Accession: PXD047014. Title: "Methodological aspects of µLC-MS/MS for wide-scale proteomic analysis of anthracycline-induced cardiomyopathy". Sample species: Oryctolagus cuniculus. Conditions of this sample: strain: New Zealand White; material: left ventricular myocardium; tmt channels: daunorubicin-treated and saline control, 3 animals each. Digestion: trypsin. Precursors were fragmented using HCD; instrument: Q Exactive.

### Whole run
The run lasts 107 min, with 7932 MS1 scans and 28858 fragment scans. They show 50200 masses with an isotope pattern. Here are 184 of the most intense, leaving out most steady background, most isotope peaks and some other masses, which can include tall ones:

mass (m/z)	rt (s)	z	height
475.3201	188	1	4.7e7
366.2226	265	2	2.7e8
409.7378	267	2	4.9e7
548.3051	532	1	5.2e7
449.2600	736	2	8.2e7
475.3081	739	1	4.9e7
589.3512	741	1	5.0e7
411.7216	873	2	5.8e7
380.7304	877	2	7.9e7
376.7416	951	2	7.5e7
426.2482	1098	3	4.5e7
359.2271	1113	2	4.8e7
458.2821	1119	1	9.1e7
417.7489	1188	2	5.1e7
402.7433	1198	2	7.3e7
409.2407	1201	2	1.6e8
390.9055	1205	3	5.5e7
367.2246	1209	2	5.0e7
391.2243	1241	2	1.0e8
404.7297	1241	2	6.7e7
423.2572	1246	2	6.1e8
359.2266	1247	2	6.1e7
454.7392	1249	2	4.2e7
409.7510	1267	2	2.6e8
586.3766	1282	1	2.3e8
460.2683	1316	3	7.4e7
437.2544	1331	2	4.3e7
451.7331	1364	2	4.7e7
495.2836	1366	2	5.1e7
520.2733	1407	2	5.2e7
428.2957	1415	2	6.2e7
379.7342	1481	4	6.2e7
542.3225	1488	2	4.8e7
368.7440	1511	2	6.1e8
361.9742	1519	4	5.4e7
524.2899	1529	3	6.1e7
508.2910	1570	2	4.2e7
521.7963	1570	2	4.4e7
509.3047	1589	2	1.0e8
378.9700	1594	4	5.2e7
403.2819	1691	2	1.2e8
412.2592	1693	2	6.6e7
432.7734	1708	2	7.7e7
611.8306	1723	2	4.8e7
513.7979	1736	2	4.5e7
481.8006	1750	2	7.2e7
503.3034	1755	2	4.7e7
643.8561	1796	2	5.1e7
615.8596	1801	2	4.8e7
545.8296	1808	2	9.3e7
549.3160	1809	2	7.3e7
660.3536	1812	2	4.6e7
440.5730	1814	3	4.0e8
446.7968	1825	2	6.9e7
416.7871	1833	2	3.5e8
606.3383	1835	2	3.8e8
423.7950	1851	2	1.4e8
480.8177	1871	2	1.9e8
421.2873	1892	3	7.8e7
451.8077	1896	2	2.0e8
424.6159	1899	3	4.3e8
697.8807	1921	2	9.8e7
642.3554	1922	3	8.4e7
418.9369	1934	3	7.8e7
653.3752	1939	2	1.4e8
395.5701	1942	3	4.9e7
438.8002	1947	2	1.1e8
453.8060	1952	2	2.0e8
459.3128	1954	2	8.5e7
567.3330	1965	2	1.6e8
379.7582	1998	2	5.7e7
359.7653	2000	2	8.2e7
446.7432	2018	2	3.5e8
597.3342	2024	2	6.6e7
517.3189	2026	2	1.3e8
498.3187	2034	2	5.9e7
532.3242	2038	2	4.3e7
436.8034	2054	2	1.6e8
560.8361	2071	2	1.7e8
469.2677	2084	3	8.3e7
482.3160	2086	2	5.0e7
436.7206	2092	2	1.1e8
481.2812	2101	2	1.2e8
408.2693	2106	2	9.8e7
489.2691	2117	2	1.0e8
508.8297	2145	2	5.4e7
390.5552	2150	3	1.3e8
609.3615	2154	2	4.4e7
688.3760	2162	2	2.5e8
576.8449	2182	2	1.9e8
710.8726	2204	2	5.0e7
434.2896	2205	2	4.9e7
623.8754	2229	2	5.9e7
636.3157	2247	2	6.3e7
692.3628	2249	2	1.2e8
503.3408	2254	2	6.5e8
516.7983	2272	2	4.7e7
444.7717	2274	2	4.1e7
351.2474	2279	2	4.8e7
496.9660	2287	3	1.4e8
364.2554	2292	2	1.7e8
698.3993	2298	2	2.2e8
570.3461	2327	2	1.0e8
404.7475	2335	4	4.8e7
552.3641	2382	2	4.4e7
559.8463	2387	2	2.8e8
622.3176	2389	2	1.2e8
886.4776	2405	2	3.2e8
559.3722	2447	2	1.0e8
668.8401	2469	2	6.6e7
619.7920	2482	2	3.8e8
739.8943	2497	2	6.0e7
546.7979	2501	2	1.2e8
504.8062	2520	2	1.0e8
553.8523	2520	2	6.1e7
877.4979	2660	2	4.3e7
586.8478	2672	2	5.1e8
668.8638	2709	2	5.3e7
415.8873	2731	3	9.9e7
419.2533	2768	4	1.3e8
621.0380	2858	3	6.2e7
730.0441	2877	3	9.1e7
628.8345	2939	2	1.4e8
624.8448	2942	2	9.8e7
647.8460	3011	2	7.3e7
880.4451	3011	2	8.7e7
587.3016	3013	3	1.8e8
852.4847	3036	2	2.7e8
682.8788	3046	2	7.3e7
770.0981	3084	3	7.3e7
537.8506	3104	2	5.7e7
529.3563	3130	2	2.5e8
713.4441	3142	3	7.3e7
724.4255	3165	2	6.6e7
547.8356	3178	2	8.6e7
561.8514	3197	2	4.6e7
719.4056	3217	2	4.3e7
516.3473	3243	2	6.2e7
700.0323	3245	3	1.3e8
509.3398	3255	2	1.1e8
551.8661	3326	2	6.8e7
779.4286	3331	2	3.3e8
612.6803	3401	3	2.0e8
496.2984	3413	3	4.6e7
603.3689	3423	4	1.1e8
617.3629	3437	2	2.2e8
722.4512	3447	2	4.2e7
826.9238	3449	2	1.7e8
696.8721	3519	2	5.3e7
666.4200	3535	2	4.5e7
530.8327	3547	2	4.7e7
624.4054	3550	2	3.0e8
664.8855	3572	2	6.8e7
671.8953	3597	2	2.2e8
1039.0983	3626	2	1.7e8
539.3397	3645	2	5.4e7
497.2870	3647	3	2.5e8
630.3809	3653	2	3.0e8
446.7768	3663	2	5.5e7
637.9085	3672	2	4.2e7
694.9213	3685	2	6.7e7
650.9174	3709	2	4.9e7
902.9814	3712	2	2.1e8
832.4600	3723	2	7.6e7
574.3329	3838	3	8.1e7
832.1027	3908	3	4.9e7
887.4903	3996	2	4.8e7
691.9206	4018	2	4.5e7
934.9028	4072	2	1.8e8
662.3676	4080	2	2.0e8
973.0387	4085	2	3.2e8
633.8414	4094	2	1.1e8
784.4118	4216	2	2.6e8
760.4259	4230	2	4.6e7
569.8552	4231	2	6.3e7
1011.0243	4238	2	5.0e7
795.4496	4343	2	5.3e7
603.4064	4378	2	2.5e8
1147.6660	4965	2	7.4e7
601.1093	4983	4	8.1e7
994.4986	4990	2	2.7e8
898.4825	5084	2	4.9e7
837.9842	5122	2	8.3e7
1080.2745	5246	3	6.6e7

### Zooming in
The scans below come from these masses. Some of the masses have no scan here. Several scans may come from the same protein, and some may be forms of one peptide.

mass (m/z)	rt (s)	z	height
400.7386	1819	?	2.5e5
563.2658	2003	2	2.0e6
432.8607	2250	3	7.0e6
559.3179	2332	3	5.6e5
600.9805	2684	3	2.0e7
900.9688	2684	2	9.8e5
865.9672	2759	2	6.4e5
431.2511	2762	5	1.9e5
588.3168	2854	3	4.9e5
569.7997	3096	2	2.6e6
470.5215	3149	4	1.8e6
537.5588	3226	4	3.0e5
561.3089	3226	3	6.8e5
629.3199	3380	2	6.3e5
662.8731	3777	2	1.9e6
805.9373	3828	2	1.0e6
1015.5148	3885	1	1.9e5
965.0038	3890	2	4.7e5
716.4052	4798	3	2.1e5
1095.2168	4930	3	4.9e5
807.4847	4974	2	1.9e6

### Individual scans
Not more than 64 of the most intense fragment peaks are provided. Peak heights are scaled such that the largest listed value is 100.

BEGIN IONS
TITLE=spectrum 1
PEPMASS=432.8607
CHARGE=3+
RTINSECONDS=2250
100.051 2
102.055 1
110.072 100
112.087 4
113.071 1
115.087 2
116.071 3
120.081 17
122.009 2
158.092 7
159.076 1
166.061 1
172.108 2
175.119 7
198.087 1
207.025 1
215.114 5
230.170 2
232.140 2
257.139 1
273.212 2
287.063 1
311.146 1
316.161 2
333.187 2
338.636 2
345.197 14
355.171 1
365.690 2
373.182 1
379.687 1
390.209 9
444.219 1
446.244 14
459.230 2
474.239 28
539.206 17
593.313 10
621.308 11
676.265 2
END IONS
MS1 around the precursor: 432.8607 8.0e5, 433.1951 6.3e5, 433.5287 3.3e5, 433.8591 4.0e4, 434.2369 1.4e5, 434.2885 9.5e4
Proposed sequence: [TMT6plex]-DEFHC[Methylthio]GTGR [0.99]
Peaks accounted for: {"y1+": 175.119, "y2+": 232.140, "y3+": 333.187, "y4+": 390.209, "y5+": 539.206, "y6+": 676.265, "y6++": 338.636, "b1+": 345.197, "b2+": 474.239, "b3+": 621.308, "b4++": 379.687, "y1-NH3+": 158.092, "y2-NH3+": 215.114, "y3-NH3+": 316.161, "y4-NH3+": 373.182, "a2+": 446.244, "a3+": 593.313, "internal-GT": 159.076, "internal-C[Methylthio]G": 207.025, "internal-HC[Methylthio]": 287.063, "immonium E": 102.055, "immonium H": 110.072, "immonium R-NH3": 112.087, "immonium F": 120.081, "whole tag": 230.170}

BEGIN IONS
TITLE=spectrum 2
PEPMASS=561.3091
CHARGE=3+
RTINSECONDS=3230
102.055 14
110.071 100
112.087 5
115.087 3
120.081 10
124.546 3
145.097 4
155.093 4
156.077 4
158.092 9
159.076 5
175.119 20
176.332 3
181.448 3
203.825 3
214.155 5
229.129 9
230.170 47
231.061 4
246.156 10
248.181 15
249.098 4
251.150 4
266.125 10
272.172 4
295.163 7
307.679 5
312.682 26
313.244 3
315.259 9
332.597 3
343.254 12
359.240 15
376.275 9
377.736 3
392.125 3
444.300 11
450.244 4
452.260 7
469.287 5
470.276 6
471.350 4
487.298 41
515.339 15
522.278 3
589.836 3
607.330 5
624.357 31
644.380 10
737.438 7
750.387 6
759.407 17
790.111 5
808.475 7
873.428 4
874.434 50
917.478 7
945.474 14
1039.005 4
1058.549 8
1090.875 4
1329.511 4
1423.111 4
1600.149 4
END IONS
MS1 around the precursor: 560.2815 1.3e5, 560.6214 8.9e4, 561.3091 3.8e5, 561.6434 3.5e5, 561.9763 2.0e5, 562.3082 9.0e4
Proposed sequence: [TMT6plex]-LTAEDDALHQIAR [0.99]
Peaks accounted for: {"y1+": 175.119, "y2+": 246.156, "y3+": 359.240, "y4+": 487.298, "y5+": 624.357, "y5++": 312.682, "y6+": 737.438, "y7+": 808.475, "b1+": 343.254, "b2+": 444.300, "b3+": 515.339, "b4+": 644.380, "b5+": 759.407, "b6+": 874.434, "b7+": 945.474, "b8+": 1058.549, "y1-NH3+": 158.092, "y2-NH3+": 229.129, "y4-H2O+": 469.287, "y4-NH3+": 470.276, "y5-NH3+": 607.330, "a1+": 315.259, "a7+": 917.478, "internal-DD": 231.061, "internal-LH": 251.150, "internal-HQ": 266.125, "internal-ALHQ": 450.244, "immonium E": 102.055, "immonium H": 110.071, "immonium R-NH3": 112.087, "whole tag": 230.170}

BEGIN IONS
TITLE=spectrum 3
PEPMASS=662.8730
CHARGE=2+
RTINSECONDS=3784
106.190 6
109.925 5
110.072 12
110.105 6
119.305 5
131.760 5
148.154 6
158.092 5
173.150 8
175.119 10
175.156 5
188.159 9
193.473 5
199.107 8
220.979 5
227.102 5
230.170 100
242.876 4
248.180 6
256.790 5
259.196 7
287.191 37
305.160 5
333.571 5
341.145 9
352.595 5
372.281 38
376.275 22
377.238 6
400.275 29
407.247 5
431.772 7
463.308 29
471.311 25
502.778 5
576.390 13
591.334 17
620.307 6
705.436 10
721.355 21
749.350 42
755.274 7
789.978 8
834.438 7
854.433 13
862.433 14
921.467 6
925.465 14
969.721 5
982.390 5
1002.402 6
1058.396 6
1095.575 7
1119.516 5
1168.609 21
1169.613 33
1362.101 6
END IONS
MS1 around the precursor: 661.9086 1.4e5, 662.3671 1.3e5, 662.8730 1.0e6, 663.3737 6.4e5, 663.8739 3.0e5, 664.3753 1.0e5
Proposed sequence: [TMT6plex]-GIAC[Methylthio]EISK[TMT6plex] [0.99]
Peaks accounted for: {"y1+": 376.275, "y2+": 463.308, "y3+": 576.390, "y4+": 705.436, "y5+": 854.433, "y6+": 925.465, "b1+": 287.191, "b2+": 400.275, "b3+": 471.311, "b4+": 620.307, "b5+": 749.350, "b6+": 862.433, "a1+": 259.196, "a2+": 372.281, "a5+": 721.355, "a6+": 834.438, "whole tag": 230.170}

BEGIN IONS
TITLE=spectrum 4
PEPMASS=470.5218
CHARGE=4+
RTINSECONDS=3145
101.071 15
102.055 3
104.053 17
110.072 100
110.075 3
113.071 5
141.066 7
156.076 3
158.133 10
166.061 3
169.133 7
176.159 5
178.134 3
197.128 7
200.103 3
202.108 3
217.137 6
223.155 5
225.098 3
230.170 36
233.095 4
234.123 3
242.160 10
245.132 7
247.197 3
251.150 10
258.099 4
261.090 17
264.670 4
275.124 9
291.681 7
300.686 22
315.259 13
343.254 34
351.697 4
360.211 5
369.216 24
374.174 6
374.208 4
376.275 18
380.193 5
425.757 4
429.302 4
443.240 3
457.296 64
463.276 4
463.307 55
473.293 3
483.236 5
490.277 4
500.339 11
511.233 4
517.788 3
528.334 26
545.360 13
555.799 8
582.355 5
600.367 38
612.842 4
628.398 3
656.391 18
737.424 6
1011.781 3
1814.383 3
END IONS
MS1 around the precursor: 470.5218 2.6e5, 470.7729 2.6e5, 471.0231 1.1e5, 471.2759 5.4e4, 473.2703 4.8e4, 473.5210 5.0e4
Proposed sequence: [TMT6plex]-INAQIMELHHSK[TMT6plex] [0.99]
Peaks accounted for: {"y1+": 376.275, "y2+": 463.307, "y3+": 600.367, "y3++": 300.686, "y4+": 737.424, "y4++": 369.216, "y5++": 425.757, "y6++": 490.277, "y7++": 555.799, "b1+": 343.254, "b2+": 457.296, "b3+": 528.334, "b4+": 656.391, "y2-H2O++": 223.155, "y3-H2O+": 582.355, "y3-H2O++": 291.681, "y4-H2O++": 360.211, "a1+": 315.259, "a2+": 429.302, "a3+": 500.339, "a4+": 628.398, "internal-AQ": 200.103, "internal-IM-CO": 217.137, "internal-HS": 225.098, "internal-ME-CO": 233.095, "internal-IM": 245.132, "internal-LH": 251.150, "internal-ME": 261.090, "internal-HH": 275.124, "internal-IME": 374.174, "internal-ELH": 380.193, "internal-MELH": 511.233, "immonium Q": 101.071, "immonium E": 102.055, "immonium M": 104.053, "immonium H": 110.072, "whole tag": 230.170}

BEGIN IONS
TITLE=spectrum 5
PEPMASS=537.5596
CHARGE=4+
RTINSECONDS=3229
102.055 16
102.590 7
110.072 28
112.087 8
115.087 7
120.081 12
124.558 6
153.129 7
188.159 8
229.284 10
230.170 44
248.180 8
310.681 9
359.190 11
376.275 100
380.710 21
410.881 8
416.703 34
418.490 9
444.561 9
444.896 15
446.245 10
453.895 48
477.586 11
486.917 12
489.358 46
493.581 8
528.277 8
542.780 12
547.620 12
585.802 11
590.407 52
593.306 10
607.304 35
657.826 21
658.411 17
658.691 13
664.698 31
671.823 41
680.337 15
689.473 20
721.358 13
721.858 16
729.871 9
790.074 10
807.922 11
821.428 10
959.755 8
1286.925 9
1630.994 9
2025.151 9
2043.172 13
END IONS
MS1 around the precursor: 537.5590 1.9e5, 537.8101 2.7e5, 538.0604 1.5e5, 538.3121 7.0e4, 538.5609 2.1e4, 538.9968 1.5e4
Proposed sequence: [TMT6plex]-SERDDLREEVVTLK[TMT6plex] [0.99]
Peaks accounted for: {"y1+": 376.275, "y2+": 489.358, "y3+": 590.407, "y4+": 689.473, "y9++": 658.411, "b2+": 446.245, "b4++": 359.190, "b5++": 416.703, "b8+++": 410.881, "b9++": 680.337, "b9+++": 453.895, "b10++": 729.871, "b10+++": 486.917, "b7-NH3++": 542.780, "b8-NH3++": 607.304, "b9-NH3++": 671.823, "b10-NH3++": 721.358, "internal-LREE": 528.277, "immonium E": 102.055, "immonium R-NH3": 112.087, "whole tag": 230.170, "b10-NH3++ isotope": 721.858}

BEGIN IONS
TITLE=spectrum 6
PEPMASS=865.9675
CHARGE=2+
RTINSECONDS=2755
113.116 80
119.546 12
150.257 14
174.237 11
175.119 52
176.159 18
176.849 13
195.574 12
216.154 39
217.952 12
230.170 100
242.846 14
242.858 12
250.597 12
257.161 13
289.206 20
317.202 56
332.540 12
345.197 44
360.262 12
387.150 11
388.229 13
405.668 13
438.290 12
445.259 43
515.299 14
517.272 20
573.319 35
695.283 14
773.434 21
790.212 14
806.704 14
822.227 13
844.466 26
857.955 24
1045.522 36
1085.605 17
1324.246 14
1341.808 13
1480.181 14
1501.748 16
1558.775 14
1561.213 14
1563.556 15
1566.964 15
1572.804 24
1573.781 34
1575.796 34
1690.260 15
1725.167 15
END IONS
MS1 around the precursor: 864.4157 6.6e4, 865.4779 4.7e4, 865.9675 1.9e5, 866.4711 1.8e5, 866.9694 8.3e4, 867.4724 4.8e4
Proposed sequence: [TMT6plex]-SQQLSALQEENVR [0.99]
Peaks accounted for: {"y1+": 175.119, "y3+": 388.229, "y4+": 517.272, "y9+": 1045.522, "b1+": 317.202, "b2+": 445.259, "b3+": 573.319, "b5+": 773.434, "b6+": 844.466, "b8+": 1085.605, "y2-NH3+": 257.161, "a1+": 289.206, "internal-QEE": 387.150, "whole tag": 230.170}

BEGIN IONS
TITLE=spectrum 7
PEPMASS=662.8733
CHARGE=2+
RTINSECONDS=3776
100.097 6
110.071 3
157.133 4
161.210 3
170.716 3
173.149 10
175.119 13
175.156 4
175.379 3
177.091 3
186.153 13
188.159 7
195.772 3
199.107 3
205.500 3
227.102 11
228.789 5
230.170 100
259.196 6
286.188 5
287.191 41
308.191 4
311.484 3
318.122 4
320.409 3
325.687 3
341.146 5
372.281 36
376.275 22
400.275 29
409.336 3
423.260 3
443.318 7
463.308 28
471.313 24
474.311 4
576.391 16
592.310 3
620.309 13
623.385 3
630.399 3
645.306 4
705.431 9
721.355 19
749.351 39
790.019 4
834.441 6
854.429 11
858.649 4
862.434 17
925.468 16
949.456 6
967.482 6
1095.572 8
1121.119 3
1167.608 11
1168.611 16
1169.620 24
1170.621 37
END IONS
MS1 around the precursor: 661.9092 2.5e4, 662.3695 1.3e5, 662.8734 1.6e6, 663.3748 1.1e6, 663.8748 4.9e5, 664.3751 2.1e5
Same precursor as scan 3 and at about the same time. The peaks in common include scan 3's b5+, b6+, y1+, y2+, y3+, y4+, y5+ and y6+.
Proposed sequence: [TMT6plex]-GIAC[Methylthio]EISK[TMT6plex] [0.99]
Peaks accounted for: {"y1+": 376.275, "y2+": 463.308, "y3+": 576.391, "y4+": 705.431, "y5+": 854.429, "y6+": 925.468, "b1+": 287.191, "b2+": 400.275, "b3+": 471.313, "b4+": 620.309, "b5+": 749.351, "b6+": 862.434, "a1+": 259.196, "a2+": 372.281, "a3+": 443.318, "a4+": 592.310, "a5+": 721.355, "a6+": 834.441, "whole tag": 230.170}

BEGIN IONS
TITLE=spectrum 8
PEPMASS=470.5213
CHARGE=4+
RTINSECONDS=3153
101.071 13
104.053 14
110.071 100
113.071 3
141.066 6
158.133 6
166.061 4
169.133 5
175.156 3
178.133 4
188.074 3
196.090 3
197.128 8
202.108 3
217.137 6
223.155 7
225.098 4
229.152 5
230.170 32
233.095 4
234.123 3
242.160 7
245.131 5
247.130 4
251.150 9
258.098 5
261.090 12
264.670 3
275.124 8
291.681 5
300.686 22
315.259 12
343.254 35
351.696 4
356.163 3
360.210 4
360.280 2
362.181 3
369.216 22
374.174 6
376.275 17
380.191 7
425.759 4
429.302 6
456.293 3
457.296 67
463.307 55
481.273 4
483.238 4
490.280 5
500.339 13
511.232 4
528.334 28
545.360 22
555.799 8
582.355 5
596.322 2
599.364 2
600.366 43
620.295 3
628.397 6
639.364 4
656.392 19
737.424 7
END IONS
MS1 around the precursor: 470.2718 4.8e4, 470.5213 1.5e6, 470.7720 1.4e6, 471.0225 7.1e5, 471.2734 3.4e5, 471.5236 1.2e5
Same precursor as scan 4 and at about the same time. The peaks in common include that scan's y2+, y3+, y3++, y4+, y4++, y5++, y6++ and y7++.
Proposed sequence: [TMT6plex]-INAQIMELHHSK[TMT6plex] [0.99]
Peaks accounted for: {"y1+": 376.275, "y2+": 463.307, "y3+": 600.366, "y3++": 300.686, "y4+": 737.424, "y4++": 369.216, "y5++": 425.759, "y6++": 490.280, "y7++": 555.799, "b1+": 343.254, "b2+": 457.296, "b3+": 528.334, "b4+": 656.392, "y2-H2O++": 223.155, "y3-H2O+": 582.355, "y3-H2O++": 291.681, "y4-H2O++": 360.210, "y6-H2O++": 481.273, "b4-NH3+": 639.364, "a1+": 315.259, "a2+": 429.302, "a3+": 500.339, "a4+": 628.397, "internal-IM-CO": 217.137, "internal-HS": 225.098, "internal-ME-CO": 233.095, "internal-IM": 245.131, "internal-HH-CO": 247.130, "internal-LH": 251.150, "internal-ME": 261.090, "internal-HH": 275.124, "internal-IME-H2O": 356.163, "internal-ELH-H2O": 362.181, "internal-IME": 374.174, "internal-ELH": 380.191, "internal-MELH": 511.232, "immonium Q": 101.071, "immonium M": 104.053, "immonium H": 110.071, "whole tag": 230.170}

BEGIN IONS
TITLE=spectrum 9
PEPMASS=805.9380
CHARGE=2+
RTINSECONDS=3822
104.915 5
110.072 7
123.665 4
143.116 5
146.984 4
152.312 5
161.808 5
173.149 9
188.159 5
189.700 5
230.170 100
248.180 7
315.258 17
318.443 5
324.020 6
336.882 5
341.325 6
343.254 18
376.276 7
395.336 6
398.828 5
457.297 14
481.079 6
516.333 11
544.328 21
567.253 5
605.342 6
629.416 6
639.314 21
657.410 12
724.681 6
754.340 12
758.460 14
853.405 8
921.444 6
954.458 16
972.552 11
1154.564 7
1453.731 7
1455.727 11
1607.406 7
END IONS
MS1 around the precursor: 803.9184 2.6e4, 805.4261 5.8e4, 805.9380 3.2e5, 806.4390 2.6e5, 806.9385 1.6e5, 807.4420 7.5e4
Proposed sequence: [TMT6plex]-INSITVDNC[Methylthio]K[TMT6plex] [0.99]
Peaks accounted for: {"y1+": 376.276, "y3+": 639.314, "y4+": 754.340, "y5+": 853.405, "y6+": 954.458, "y8+": 1154.564, "b1+": 343.254, "b2+": 457.297, "b3+": 544.328, "b4+": 657.410, "b5+": 758.460, "b7+": 972.552, "a1+": 315.258, "a3+": 516.333, "a4+": 629.416, "whole tag": 230.170}

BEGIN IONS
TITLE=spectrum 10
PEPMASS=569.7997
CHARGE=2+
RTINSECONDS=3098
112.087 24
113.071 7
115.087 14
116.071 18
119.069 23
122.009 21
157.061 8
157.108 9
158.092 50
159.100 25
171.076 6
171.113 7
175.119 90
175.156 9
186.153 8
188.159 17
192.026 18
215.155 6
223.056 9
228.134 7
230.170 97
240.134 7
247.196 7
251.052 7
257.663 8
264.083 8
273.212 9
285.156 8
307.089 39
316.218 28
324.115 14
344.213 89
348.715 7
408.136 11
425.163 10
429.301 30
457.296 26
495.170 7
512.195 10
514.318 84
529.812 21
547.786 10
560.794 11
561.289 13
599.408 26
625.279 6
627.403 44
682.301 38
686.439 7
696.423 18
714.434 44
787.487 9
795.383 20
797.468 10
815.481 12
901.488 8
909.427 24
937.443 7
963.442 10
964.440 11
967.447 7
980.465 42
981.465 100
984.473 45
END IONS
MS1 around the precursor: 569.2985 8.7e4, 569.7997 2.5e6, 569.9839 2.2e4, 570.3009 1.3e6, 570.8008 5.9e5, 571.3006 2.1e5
Proposed sequence: [TMT6plex]-NIGLSTC[Methylthio]R [0.99]
Peaks accounted for: {"y1+": 175.119, "y2+": 324.115, "y3+": 425.163, "y4+": 512.195, "y5+": 625.279, "y6+": 682.301, "y7+": 795.383, "b1+": 344.213, "b2+": 457.296, "b3+": 514.318, "b4+": 627.403, "b5+": 714.434, "b6+": 815.481, "y1-H2O+": 157.108, "y1-NH3+": 158.092, "y2-NH3+": 307.089, "y3-NH3+": 408.136, "y4-NH3+": 495.170, "b5-H2O+": 696.423, "b6-H2O+": 797.468, "a1+": 316.218, "a2+": 429.301, "a4+": 599.408, "a5+": 686.439, "a6+": 787.487, "precursor-H2O++": 560.794, "precursor-NH3++": 561.289, "internal-IG": 171.113, "internal-TC[Methylthio]-CO": 223.056, "internal-TC[Methylthio]": 251.052, "immonium R-NH3": 112.087, "whole tag": 230.170}

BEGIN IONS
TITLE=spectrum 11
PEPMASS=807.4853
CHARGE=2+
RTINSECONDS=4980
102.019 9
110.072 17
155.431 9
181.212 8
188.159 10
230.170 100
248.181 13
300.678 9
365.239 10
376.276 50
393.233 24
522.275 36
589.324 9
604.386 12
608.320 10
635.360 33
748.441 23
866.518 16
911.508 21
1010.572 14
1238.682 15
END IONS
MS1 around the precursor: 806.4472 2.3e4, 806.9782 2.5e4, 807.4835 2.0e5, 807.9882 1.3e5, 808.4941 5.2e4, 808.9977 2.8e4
Proposed sequence: [TMT6plex]-YELIYVLDK[TMT6plex] [0.99]
Peaks accounted for: {"y1+": 376.276, "y3+": 604.386, "y5+": 866.518, "b1+": 393.233, "b2+": 522.275, "b3+": 635.360, "b4+": 748.441, "b5+": 911.508, "b6+": 1010.572, "b8+": 1238.682, "a1+": 365.239, "whole tag": 230.170}

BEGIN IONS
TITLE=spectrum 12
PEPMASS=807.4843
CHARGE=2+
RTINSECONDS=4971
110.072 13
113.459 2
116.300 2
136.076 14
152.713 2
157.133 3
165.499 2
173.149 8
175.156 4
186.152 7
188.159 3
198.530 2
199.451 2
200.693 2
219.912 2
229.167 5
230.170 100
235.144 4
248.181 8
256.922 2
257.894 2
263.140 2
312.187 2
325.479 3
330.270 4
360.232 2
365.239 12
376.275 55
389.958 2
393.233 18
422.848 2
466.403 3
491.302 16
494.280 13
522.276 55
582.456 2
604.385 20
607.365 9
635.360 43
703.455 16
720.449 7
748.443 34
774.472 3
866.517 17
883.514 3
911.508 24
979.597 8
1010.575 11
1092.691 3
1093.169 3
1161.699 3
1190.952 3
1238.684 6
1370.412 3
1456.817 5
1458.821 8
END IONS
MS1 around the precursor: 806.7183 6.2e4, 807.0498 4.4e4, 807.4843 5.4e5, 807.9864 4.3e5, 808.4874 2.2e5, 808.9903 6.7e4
The same precursor as scan 11 and at about the same time. Shared peaks include that scan's b3+, b4+, b5+, b6+, b8+, y1+, y3+ and y5+.
Proposed sequence: [TMT6plex]-YELIYVLDK[TMT6plex] [0.99]
Peaks accounted for: {"y1+": 376.275, "y2+": 491.302, "y3+": 604.385, "y4+": 703.455, "y5+": 866.517, "y6+": 979.597, "y7+": 1092.691, "b1+": 393.233, "b2+": 522.276, "b3+": 635.360, "b4+": 748.443, "b5+": 911.508, "b6+": 1010.575, "b8+": 1238.684, "a1+": 365.239, "a2+": 494.280, "a3+": 607.365, "a4+": 720.449, "a5+": 883.514, "internal-YV-CO": 235.144, "internal-YV": 263.140, "immonium Y": 136.076, "whole tag": 230.170}

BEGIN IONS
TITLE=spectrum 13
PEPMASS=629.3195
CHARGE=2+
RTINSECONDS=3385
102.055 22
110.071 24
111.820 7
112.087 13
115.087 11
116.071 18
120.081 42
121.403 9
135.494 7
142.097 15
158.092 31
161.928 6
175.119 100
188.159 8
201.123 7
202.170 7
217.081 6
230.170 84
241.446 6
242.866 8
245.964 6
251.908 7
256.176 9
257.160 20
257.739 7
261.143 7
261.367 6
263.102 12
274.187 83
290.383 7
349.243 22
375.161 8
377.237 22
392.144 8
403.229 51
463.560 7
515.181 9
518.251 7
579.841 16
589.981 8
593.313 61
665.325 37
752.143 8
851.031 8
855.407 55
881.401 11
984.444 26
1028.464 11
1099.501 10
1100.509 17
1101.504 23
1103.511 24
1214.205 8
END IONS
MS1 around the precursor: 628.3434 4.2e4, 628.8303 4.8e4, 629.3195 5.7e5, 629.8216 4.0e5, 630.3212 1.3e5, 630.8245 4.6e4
Proposed sequence: [TMT6plex]-FTDFDEVR [0.99]
Peaks accounted for: {"y1+": 175.119, "y2+": 274.187, "y3+": 403.229, "y4+": 518.251, "y5+": 665.325, "y7+": 881.401, "b1+": 377.237, "b3+": 593.313, "b5+": 855.407, "b6+": 984.444, "y1-NH3+": 158.092, "y2-H2O+": 256.176, "y2-NH3+": 257.160, "a1+": 349.243, "internal-TD": 217.081, "internal-DF": 263.102, "internal-FDE": 392.144, "immonium E": 102.055, "immonium R-NH3": 112.087, "immonium F": 120.081, "whole tag": 230.170}

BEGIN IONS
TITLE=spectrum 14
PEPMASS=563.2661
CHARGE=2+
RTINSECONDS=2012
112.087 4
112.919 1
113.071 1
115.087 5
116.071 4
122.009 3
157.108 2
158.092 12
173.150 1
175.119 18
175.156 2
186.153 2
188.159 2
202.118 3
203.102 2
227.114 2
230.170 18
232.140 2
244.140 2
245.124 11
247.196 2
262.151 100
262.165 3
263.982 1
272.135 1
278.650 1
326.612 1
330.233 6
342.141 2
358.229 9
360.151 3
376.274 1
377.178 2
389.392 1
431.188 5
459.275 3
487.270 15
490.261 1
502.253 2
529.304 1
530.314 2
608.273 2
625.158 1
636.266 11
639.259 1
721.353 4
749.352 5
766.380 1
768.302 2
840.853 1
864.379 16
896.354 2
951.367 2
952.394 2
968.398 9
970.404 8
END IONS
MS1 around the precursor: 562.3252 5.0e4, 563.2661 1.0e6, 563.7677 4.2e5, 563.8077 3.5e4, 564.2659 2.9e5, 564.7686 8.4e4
Proposed sequence: [TMT6plex]-QEC[Methylthio]LDSR [0.99]
Peaks accounted for: {"y1+": 175.119, "y2+": 262.151, "y3+": 377.178, "y4+": 490.261, "y5+": 639.259, "y6+": 768.302, "b1+": 358.229, "b2+": 487.270, "b3+": 636.266, "b4+": 749.352, "b5+": 864.379, "y1-H2O+": 157.108, "y1-NH3+": 158.092, "y2-H2O+": 244.140, "y2-NH3+": 245.124, "y3-NH3+": 360.151, "a1+": 330.233, "a2+": 459.275, "a3+": 608.273, "a4+": 721.353, "immonium R-NH3": 112.087, "whole tag": 230.170}

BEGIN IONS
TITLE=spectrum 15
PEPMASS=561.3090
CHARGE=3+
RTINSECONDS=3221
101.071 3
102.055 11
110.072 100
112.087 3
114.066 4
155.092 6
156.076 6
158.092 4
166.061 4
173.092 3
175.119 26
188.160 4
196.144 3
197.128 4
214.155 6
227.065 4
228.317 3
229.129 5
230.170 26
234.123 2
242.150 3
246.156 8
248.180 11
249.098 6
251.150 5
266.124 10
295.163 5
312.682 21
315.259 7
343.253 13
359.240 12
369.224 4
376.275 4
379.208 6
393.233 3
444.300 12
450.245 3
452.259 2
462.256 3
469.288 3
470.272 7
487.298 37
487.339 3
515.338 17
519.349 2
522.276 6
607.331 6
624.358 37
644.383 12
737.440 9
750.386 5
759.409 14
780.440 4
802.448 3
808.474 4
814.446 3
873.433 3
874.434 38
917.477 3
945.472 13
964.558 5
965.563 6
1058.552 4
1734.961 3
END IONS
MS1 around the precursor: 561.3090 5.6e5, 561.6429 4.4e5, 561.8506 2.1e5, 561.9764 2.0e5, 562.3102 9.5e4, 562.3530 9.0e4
The same precursor as scan 2 and at about the same time. Recurring here: that scan's y1+, y2+, y3+, y4+, y5+, y5++, y6+ and y7+.
Proposed sequence: [TMT6plex]-LTAEDDALHQIAR [0.99]
Peaks accounted for: {"y1+": 175.119, "y2+": 246.156, "y3+": 359.240, "y4+": 487.298, "y5+": 624.358, "y5++": 312.682, "y6+": 737.440, "y6++": 369.224, "y7+": 808.474, "y8++": 462.256, "b1+": 343.253, "b2+": 444.300, "b3+": 515.338, "b4+": 644.383, "b5+": 759.409, "b6+": 874.434, "b7+": 945.472, "b8+": 1058.552, "y1-NH3+": 158.092, "y2-NH3+": 229.129, "y4-H2O+": 469.288, "y4-NH3+": 470.272, "y5-NH3+": 607.331, "a1+": 315.259, "a3+": 487.339, "a7+": 917.477, "internal-TA": 173.092, "internal-QI-CO": 214.155, "internal-QI": 242.150, "internal-LH": 251.150, "internal-HQ": 266.124, "internal-LHQ": 379.208, "internal-ALHQ": 450.245, "immonium Q": 101.071, "immonium E": 102.055, "immonium H": 110.072, "immonium R-NH3": 112.087, "whole tag": 230.170}

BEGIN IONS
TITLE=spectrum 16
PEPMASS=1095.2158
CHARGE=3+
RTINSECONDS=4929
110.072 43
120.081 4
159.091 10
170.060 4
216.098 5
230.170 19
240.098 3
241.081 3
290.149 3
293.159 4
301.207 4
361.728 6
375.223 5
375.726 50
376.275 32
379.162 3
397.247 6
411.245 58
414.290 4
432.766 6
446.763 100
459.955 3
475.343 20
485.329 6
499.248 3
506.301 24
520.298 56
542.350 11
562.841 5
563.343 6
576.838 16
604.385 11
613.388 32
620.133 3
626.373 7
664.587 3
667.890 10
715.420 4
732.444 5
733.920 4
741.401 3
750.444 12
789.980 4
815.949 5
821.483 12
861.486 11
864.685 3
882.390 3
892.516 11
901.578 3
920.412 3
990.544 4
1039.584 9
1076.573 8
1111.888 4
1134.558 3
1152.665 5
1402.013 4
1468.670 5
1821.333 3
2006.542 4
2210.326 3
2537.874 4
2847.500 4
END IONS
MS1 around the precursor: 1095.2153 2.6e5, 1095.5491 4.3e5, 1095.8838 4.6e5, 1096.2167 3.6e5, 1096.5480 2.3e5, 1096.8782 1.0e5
Proposed sequence: [TMT6plex]-ALAGAHAAFIVTNYWENC[Methylthio]SQEQEVK[TMT6plex] [0.99]
Peaks accounted for: {"y1+": 376.275, "y2+": 475.343, "y3+": 604.385, "y4+": 732.444, "y5+": 861.486, "y7+": 1076.573, "y10+": 1468.670, "b1+": 301.207, "b2+": 414.290, "b3+": 485.329, "b4+": 542.350, "b5+": 613.388, "b6+": 750.444, "b6++": 375.726, "b7+": 821.483, "b7++": 411.245, "b8+": 892.516, "b8++": 446.763, "b9+": 1039.584, "b9++": 520.298, "b10+": 1152.665, "b10++": 576.838, "b11++": 626.373, "b13++": 733.920, "y4-NH3+": 715.420, "b12-H2O++": 667.890, "internal-TN": 216.098, "internal-AAF": 290.149, "internal-TNY": 379.162, "immonium H": 110.072, "immonium F": 120.081, "immonium W": 159.091, "whole tag": 230.170}

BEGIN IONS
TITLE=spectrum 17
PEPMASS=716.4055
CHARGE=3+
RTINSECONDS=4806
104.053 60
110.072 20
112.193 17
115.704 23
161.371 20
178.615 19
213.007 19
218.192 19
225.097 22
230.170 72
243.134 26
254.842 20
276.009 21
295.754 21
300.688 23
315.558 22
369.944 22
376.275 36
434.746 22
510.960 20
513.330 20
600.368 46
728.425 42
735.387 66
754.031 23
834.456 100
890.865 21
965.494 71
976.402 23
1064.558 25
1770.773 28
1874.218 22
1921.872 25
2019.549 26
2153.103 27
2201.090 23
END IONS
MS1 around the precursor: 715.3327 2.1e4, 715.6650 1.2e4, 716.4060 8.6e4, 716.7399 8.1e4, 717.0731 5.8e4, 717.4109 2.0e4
Proposed sequence: [TMT6plex]-VFDSGVMVIELQSHK[TMT6plex] [0.99]
Peaks accounted for: {"y1+": 376.275, "y2+": 513.330, "y3+": 600.368, "y3++": 300.688, "y4+": 728.425, "b5+": 735.387, "b6+": 834.456, "b7+": 965.494, "b8+": 1064.558, "internal-SH": 225.097, "internal-IE": 243.134, "immonium M": 104.053, "immonium H": 110.072, "whole tag": 230.170}

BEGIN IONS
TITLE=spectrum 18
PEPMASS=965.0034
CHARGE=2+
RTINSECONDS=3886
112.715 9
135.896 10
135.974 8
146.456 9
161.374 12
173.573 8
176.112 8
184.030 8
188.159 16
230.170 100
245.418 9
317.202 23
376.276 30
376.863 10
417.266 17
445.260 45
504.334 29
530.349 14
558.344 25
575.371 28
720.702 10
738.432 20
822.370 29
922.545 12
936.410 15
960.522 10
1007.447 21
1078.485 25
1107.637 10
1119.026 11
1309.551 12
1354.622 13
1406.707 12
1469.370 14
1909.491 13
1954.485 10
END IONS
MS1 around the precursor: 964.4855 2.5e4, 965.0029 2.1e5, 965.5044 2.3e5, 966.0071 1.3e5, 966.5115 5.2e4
Proposed sequence: [TMT6plex]-SQIC[Methylthio]DNAALYAQK[TMT6plex] [0.99]
Peaks accounted for: {"y1+": 376.276, "y2+": 504.334, "y3+": 575.371, "y4+": 738.432, "y8+": 1107.637, "b1+": 317.202, "b2+": 445.260, "b3+": 558.344, "b5+": 822.370, "b6+": 936.410, "b7+": 1007.447, "b8+": 1078.485, "b10+": 1354.622, "a2+": 417.266, "a3+": 530.349, "whole tag": 230.170}

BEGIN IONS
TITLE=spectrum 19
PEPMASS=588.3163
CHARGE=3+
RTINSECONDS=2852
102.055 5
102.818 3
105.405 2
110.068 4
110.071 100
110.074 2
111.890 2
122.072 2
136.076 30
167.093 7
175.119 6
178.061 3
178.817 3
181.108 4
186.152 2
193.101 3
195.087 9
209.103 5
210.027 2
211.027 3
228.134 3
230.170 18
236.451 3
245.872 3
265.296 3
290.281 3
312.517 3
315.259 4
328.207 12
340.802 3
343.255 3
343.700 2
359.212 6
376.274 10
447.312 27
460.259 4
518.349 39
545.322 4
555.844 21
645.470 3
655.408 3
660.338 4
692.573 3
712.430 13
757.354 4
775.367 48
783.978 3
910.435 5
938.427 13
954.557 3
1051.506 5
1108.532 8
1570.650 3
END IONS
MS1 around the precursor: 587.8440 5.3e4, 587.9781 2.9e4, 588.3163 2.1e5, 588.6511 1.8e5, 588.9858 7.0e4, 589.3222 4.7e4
Proposed sequence: [TMT6plex]-ETAEN[Deamidated]YLGHAAK[TMT6plex] [0.99]
Peaks accounted for: {"y1+": 376.274, "y2+": 447.312, "y3+": 518.349, "y4+": 655.408, "y4++": 328.207, "y5+": 712.430, "b1+": 359.212, "b2+": 460.259, "b4+": 660.338, "b5+": 775.367, "b6+": 938.427, "b7+": 1051.506, "b8+": 1108.532, "b5-H2O+": 757.354, "a6+": 910.435, "internal-GH-CO": 167.093, "internal-HA-CO": 181.108, "internal-GH": 195.087, "internal-HA": 209.103, "immonium E": 102.055, "immonium H": 110.071, "immonium Y": 136.076, "whole tag": 230.170}

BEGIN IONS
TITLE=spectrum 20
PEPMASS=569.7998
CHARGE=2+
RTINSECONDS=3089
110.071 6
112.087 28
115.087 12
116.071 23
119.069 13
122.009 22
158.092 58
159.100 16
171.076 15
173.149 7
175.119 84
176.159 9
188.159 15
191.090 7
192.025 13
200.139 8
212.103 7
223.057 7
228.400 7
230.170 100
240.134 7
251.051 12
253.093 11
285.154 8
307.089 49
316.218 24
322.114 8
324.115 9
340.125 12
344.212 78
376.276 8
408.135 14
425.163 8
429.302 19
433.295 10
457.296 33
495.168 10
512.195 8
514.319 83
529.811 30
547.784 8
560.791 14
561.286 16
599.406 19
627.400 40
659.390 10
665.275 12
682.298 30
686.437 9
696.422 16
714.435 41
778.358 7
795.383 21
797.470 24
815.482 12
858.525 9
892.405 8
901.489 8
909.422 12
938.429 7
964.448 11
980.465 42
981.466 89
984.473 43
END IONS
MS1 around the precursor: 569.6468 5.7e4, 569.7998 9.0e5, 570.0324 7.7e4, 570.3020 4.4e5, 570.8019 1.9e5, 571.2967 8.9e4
The same precursor as scan 10 and at about the same time. Recurring here: that scan's b5+, b6+, y1+, y2+, y3+, y4+, y6+ and y7+.
Proposed sequence: [TMT6plex]-NIGLSTC[Methylthio]R [0.99]
Peaks accounted for: {"y1+": 175.119, "y2+": 324.115, "y3+": 425.163, "y4+": 512.195, "y6+": 682.298, "y7+": 795.383, "b1+": 344.212, "b2+": 457.296, "b3+": 514.319, "b4+": 627.400, "b5+": 714.435, "b6+": 815.482, "y1-NH3+": 158.092, "y2-NH3+": 307.089, "y3-NH3+": 408.135, "y4-NH3+": 495.168, "y6-NH3+": 665.275, "y7-NH3+": 778.358, "b5-H2O+": 696.422, "b6-H2O+": 797.470, "a1+": 316.218, "a2+": 429.302, "a4+": 599.406, "a5+": 686.437, "precursor-H2O++": 560.791, "precursor-NH3++": 561.286, "internal-TC[Methylthio]-CO": 223.057, "internal-TC[Methylthio]": 251.051, "immonium R-NH3": 112.087, "whole tag": 230.170}

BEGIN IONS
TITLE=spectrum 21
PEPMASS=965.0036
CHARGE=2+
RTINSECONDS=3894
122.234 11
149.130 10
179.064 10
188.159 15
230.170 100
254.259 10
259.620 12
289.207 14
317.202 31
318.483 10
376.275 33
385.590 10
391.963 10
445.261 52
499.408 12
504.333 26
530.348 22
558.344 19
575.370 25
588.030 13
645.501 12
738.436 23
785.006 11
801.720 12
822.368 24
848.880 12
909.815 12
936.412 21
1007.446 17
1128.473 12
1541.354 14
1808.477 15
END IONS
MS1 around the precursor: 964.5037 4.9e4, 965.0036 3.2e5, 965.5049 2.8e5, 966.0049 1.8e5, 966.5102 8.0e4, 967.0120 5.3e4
Same precursor as scan 18 and at about the same time. Shared peaks include that scan's b3+, b5+, b6+, b7+, y1+, y2+, y3+ and y4+.
Proposed sequence: [TMT6plex]-SQIC[Methylthio]DNAALYAQK[TMT6plex] [0.99]
Peaks accounted for: {"y1+": 376.275, "y2+": 504.333, "y3+": 575.370, "y4+": 738.436, "b1+": 317.202, "b2+": 445.261, "b3+": 558.344, "b5+": 822.368, "b6+": 936.412, "b7+": 1007.446, "a1+": 289.207, "a3+": 530.348, "whole tag": 230.170}

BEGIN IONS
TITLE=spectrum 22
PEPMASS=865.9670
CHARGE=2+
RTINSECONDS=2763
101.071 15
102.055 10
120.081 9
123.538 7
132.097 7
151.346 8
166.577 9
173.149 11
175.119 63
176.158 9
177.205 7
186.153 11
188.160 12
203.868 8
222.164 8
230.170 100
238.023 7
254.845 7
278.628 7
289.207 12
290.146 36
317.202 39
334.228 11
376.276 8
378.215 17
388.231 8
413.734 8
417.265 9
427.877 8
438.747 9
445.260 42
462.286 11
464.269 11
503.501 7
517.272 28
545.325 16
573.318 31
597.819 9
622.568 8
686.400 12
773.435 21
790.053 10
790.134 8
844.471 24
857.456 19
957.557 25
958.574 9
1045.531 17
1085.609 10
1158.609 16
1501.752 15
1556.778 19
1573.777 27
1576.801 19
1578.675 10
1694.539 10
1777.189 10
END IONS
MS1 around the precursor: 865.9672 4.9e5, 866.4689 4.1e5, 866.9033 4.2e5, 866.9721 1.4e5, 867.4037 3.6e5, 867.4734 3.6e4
Same precursor as scan 6 and at about the same time. The peaks in common include scan 6's b3+, b5+, b6+, b8+, y1+, y3+, y4+ and y9+.
Proposed sequence: [TMT6plex]-SQQLSALQEENVR [0.99]
Peaks accounted for: {"y1+": 175.119, "y3+": 388.231, "y4+": 517.272, "y9+": 1045.531, "y10+": 1158.609, "b1+": 317.202, "b2+": 445.260, "b3+": 573.318, "b4+": 686.400, "b5+": 773.435, "b6+": 844.471, "b7+": 957.557, "b8+": 1085.609, "a1+": 289.207, "a2+": 417.265, "a3+": 545.325, "precursor-NH3++": 857.456, "immonium Q": 101.071, "immonium E": 102.055, "whole tag": 230.170}

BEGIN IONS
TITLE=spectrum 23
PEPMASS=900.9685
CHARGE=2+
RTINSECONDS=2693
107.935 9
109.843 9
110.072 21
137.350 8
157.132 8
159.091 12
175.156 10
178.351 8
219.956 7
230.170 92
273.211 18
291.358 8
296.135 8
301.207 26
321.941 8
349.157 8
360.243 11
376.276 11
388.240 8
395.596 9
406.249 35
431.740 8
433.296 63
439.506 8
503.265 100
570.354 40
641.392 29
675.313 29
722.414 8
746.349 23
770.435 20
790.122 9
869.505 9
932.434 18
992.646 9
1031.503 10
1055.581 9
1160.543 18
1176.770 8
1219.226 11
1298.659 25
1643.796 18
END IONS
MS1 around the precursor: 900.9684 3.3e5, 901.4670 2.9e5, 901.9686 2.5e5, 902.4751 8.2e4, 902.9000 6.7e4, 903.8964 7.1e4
Proposed sequence: [TMT6plex]-ASN[Deamidated]GDAWVEAHGK[TMT6plex] [0.99]
Peaks accounted for: {"y1+": 376.276, "y2+": 433.296, "y3+": 570.354, "y4+": 641.392, "y5+": 770.435, "y6+": 869.505, "y7+": 1055.581, "y10+": 1298.659, "b1+": 301.207, "b2+": 388.240, "b3+": 503.265, "b5+": 675.313, "b6+": 746.349, "b7+": 932.434, "b8+": 1031.503, "b9+": 1160.543, "a1+": 273.211, "a2+": 360.243, "immonium H": 110.072, "immonium W": 159.091, "whole tag": 230.170}

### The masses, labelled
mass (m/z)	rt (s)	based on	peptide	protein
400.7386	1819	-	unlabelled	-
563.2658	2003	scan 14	[TMT6plex]-QEC[Methylthio]LDSR	PSMA1
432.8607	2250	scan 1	[TMT6plex]-DEFHC[Methylthio]GTGR	C9
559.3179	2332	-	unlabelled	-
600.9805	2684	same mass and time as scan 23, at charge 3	[TMT6plex]-ASN[Deamidated]GDAWVEAHGK[TMT6plex]	HSPA9
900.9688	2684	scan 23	[TMT6plex]-ASN[Deamidated]GDAWVEAHGK[TMT6plex]	HSPA9
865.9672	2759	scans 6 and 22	[TMT6plex]-SQQLSALQEENVR	CLIP1
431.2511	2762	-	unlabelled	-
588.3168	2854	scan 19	[TMT6plex]-ETAEN[Deamidated]YLGHAAK[TMT6plex]	HSPA9
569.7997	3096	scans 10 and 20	[TMT6plex]-NIGLSTC[Methylthio]R	NmrA-like family domain-containing protein 1 (G1TU04)
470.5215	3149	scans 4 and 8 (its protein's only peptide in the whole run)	[TMT6plex]-INAQIMELHHSK[TMT6plex]	SOD2 (rests on one peptide)
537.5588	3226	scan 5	[TMT6plex]-SERDDLREEVVTLK[TMT6plex]	LRRFIP1
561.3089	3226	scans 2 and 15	[TMT6plex]-LTAEDDALHQIAR	LRRFIP1
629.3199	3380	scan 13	[TMT6plex]-FTDFDEVR	DNM2
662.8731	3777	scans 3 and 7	[TMT6plex]-GIAC[Methylthio]EISK[TMT6plex]	C9
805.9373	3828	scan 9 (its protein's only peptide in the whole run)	[TMT6plex]-INSITVDNC[Methylthio]K[TMT6plex]	CAP1 (rests on one peptide)
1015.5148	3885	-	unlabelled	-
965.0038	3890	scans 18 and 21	[TMT6plex]-SQIC[Methylthio]DNAALYAQK[TMT6plex]	CSE1L
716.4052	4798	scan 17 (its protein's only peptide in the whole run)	[TMT6plex]-VFDSGVMVIELQSHK[TMT6plex]	VPS36 (rests on one peptide)
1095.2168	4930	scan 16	[TMT6plex]-ALAGAHAAFIVTNYWENC[Methylthio]SQEQEVK[TMT6plex]	NmrA-like family domain-containing protein 1 (G1TU04)
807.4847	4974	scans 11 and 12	[TMT6plex]-YELIYVLDK[TMT6plex]	C9

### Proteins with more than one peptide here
- Scans 1, 3, 7, 11 and 12: 3 peptides of Complement component C9 (C9, P48747). These scans cover residues 104-112, 361-369 and 546-553 of its 557 residues.
- Scans 2, 5 and 15: 2 peptides of LRR binding FLII interacting protein 1 (LRRFIP1, A0A5F9C6M2). These scans cover residues 17-29 and 448-461 of its 926 residues.
- Scans 10, 16 and 20: 2 peptides of NmrA-like family domain-containing protein 1 (G1TU04). These scans cover residues 68-92 and 198-205 of its 286 residues.
- Scans 19 and 23: 2 peptides of Stress-70 protein, mitochondrial (HSPA9, G1SRF7). These scans cover residues 147-159 and 176-187 of its 679 residues.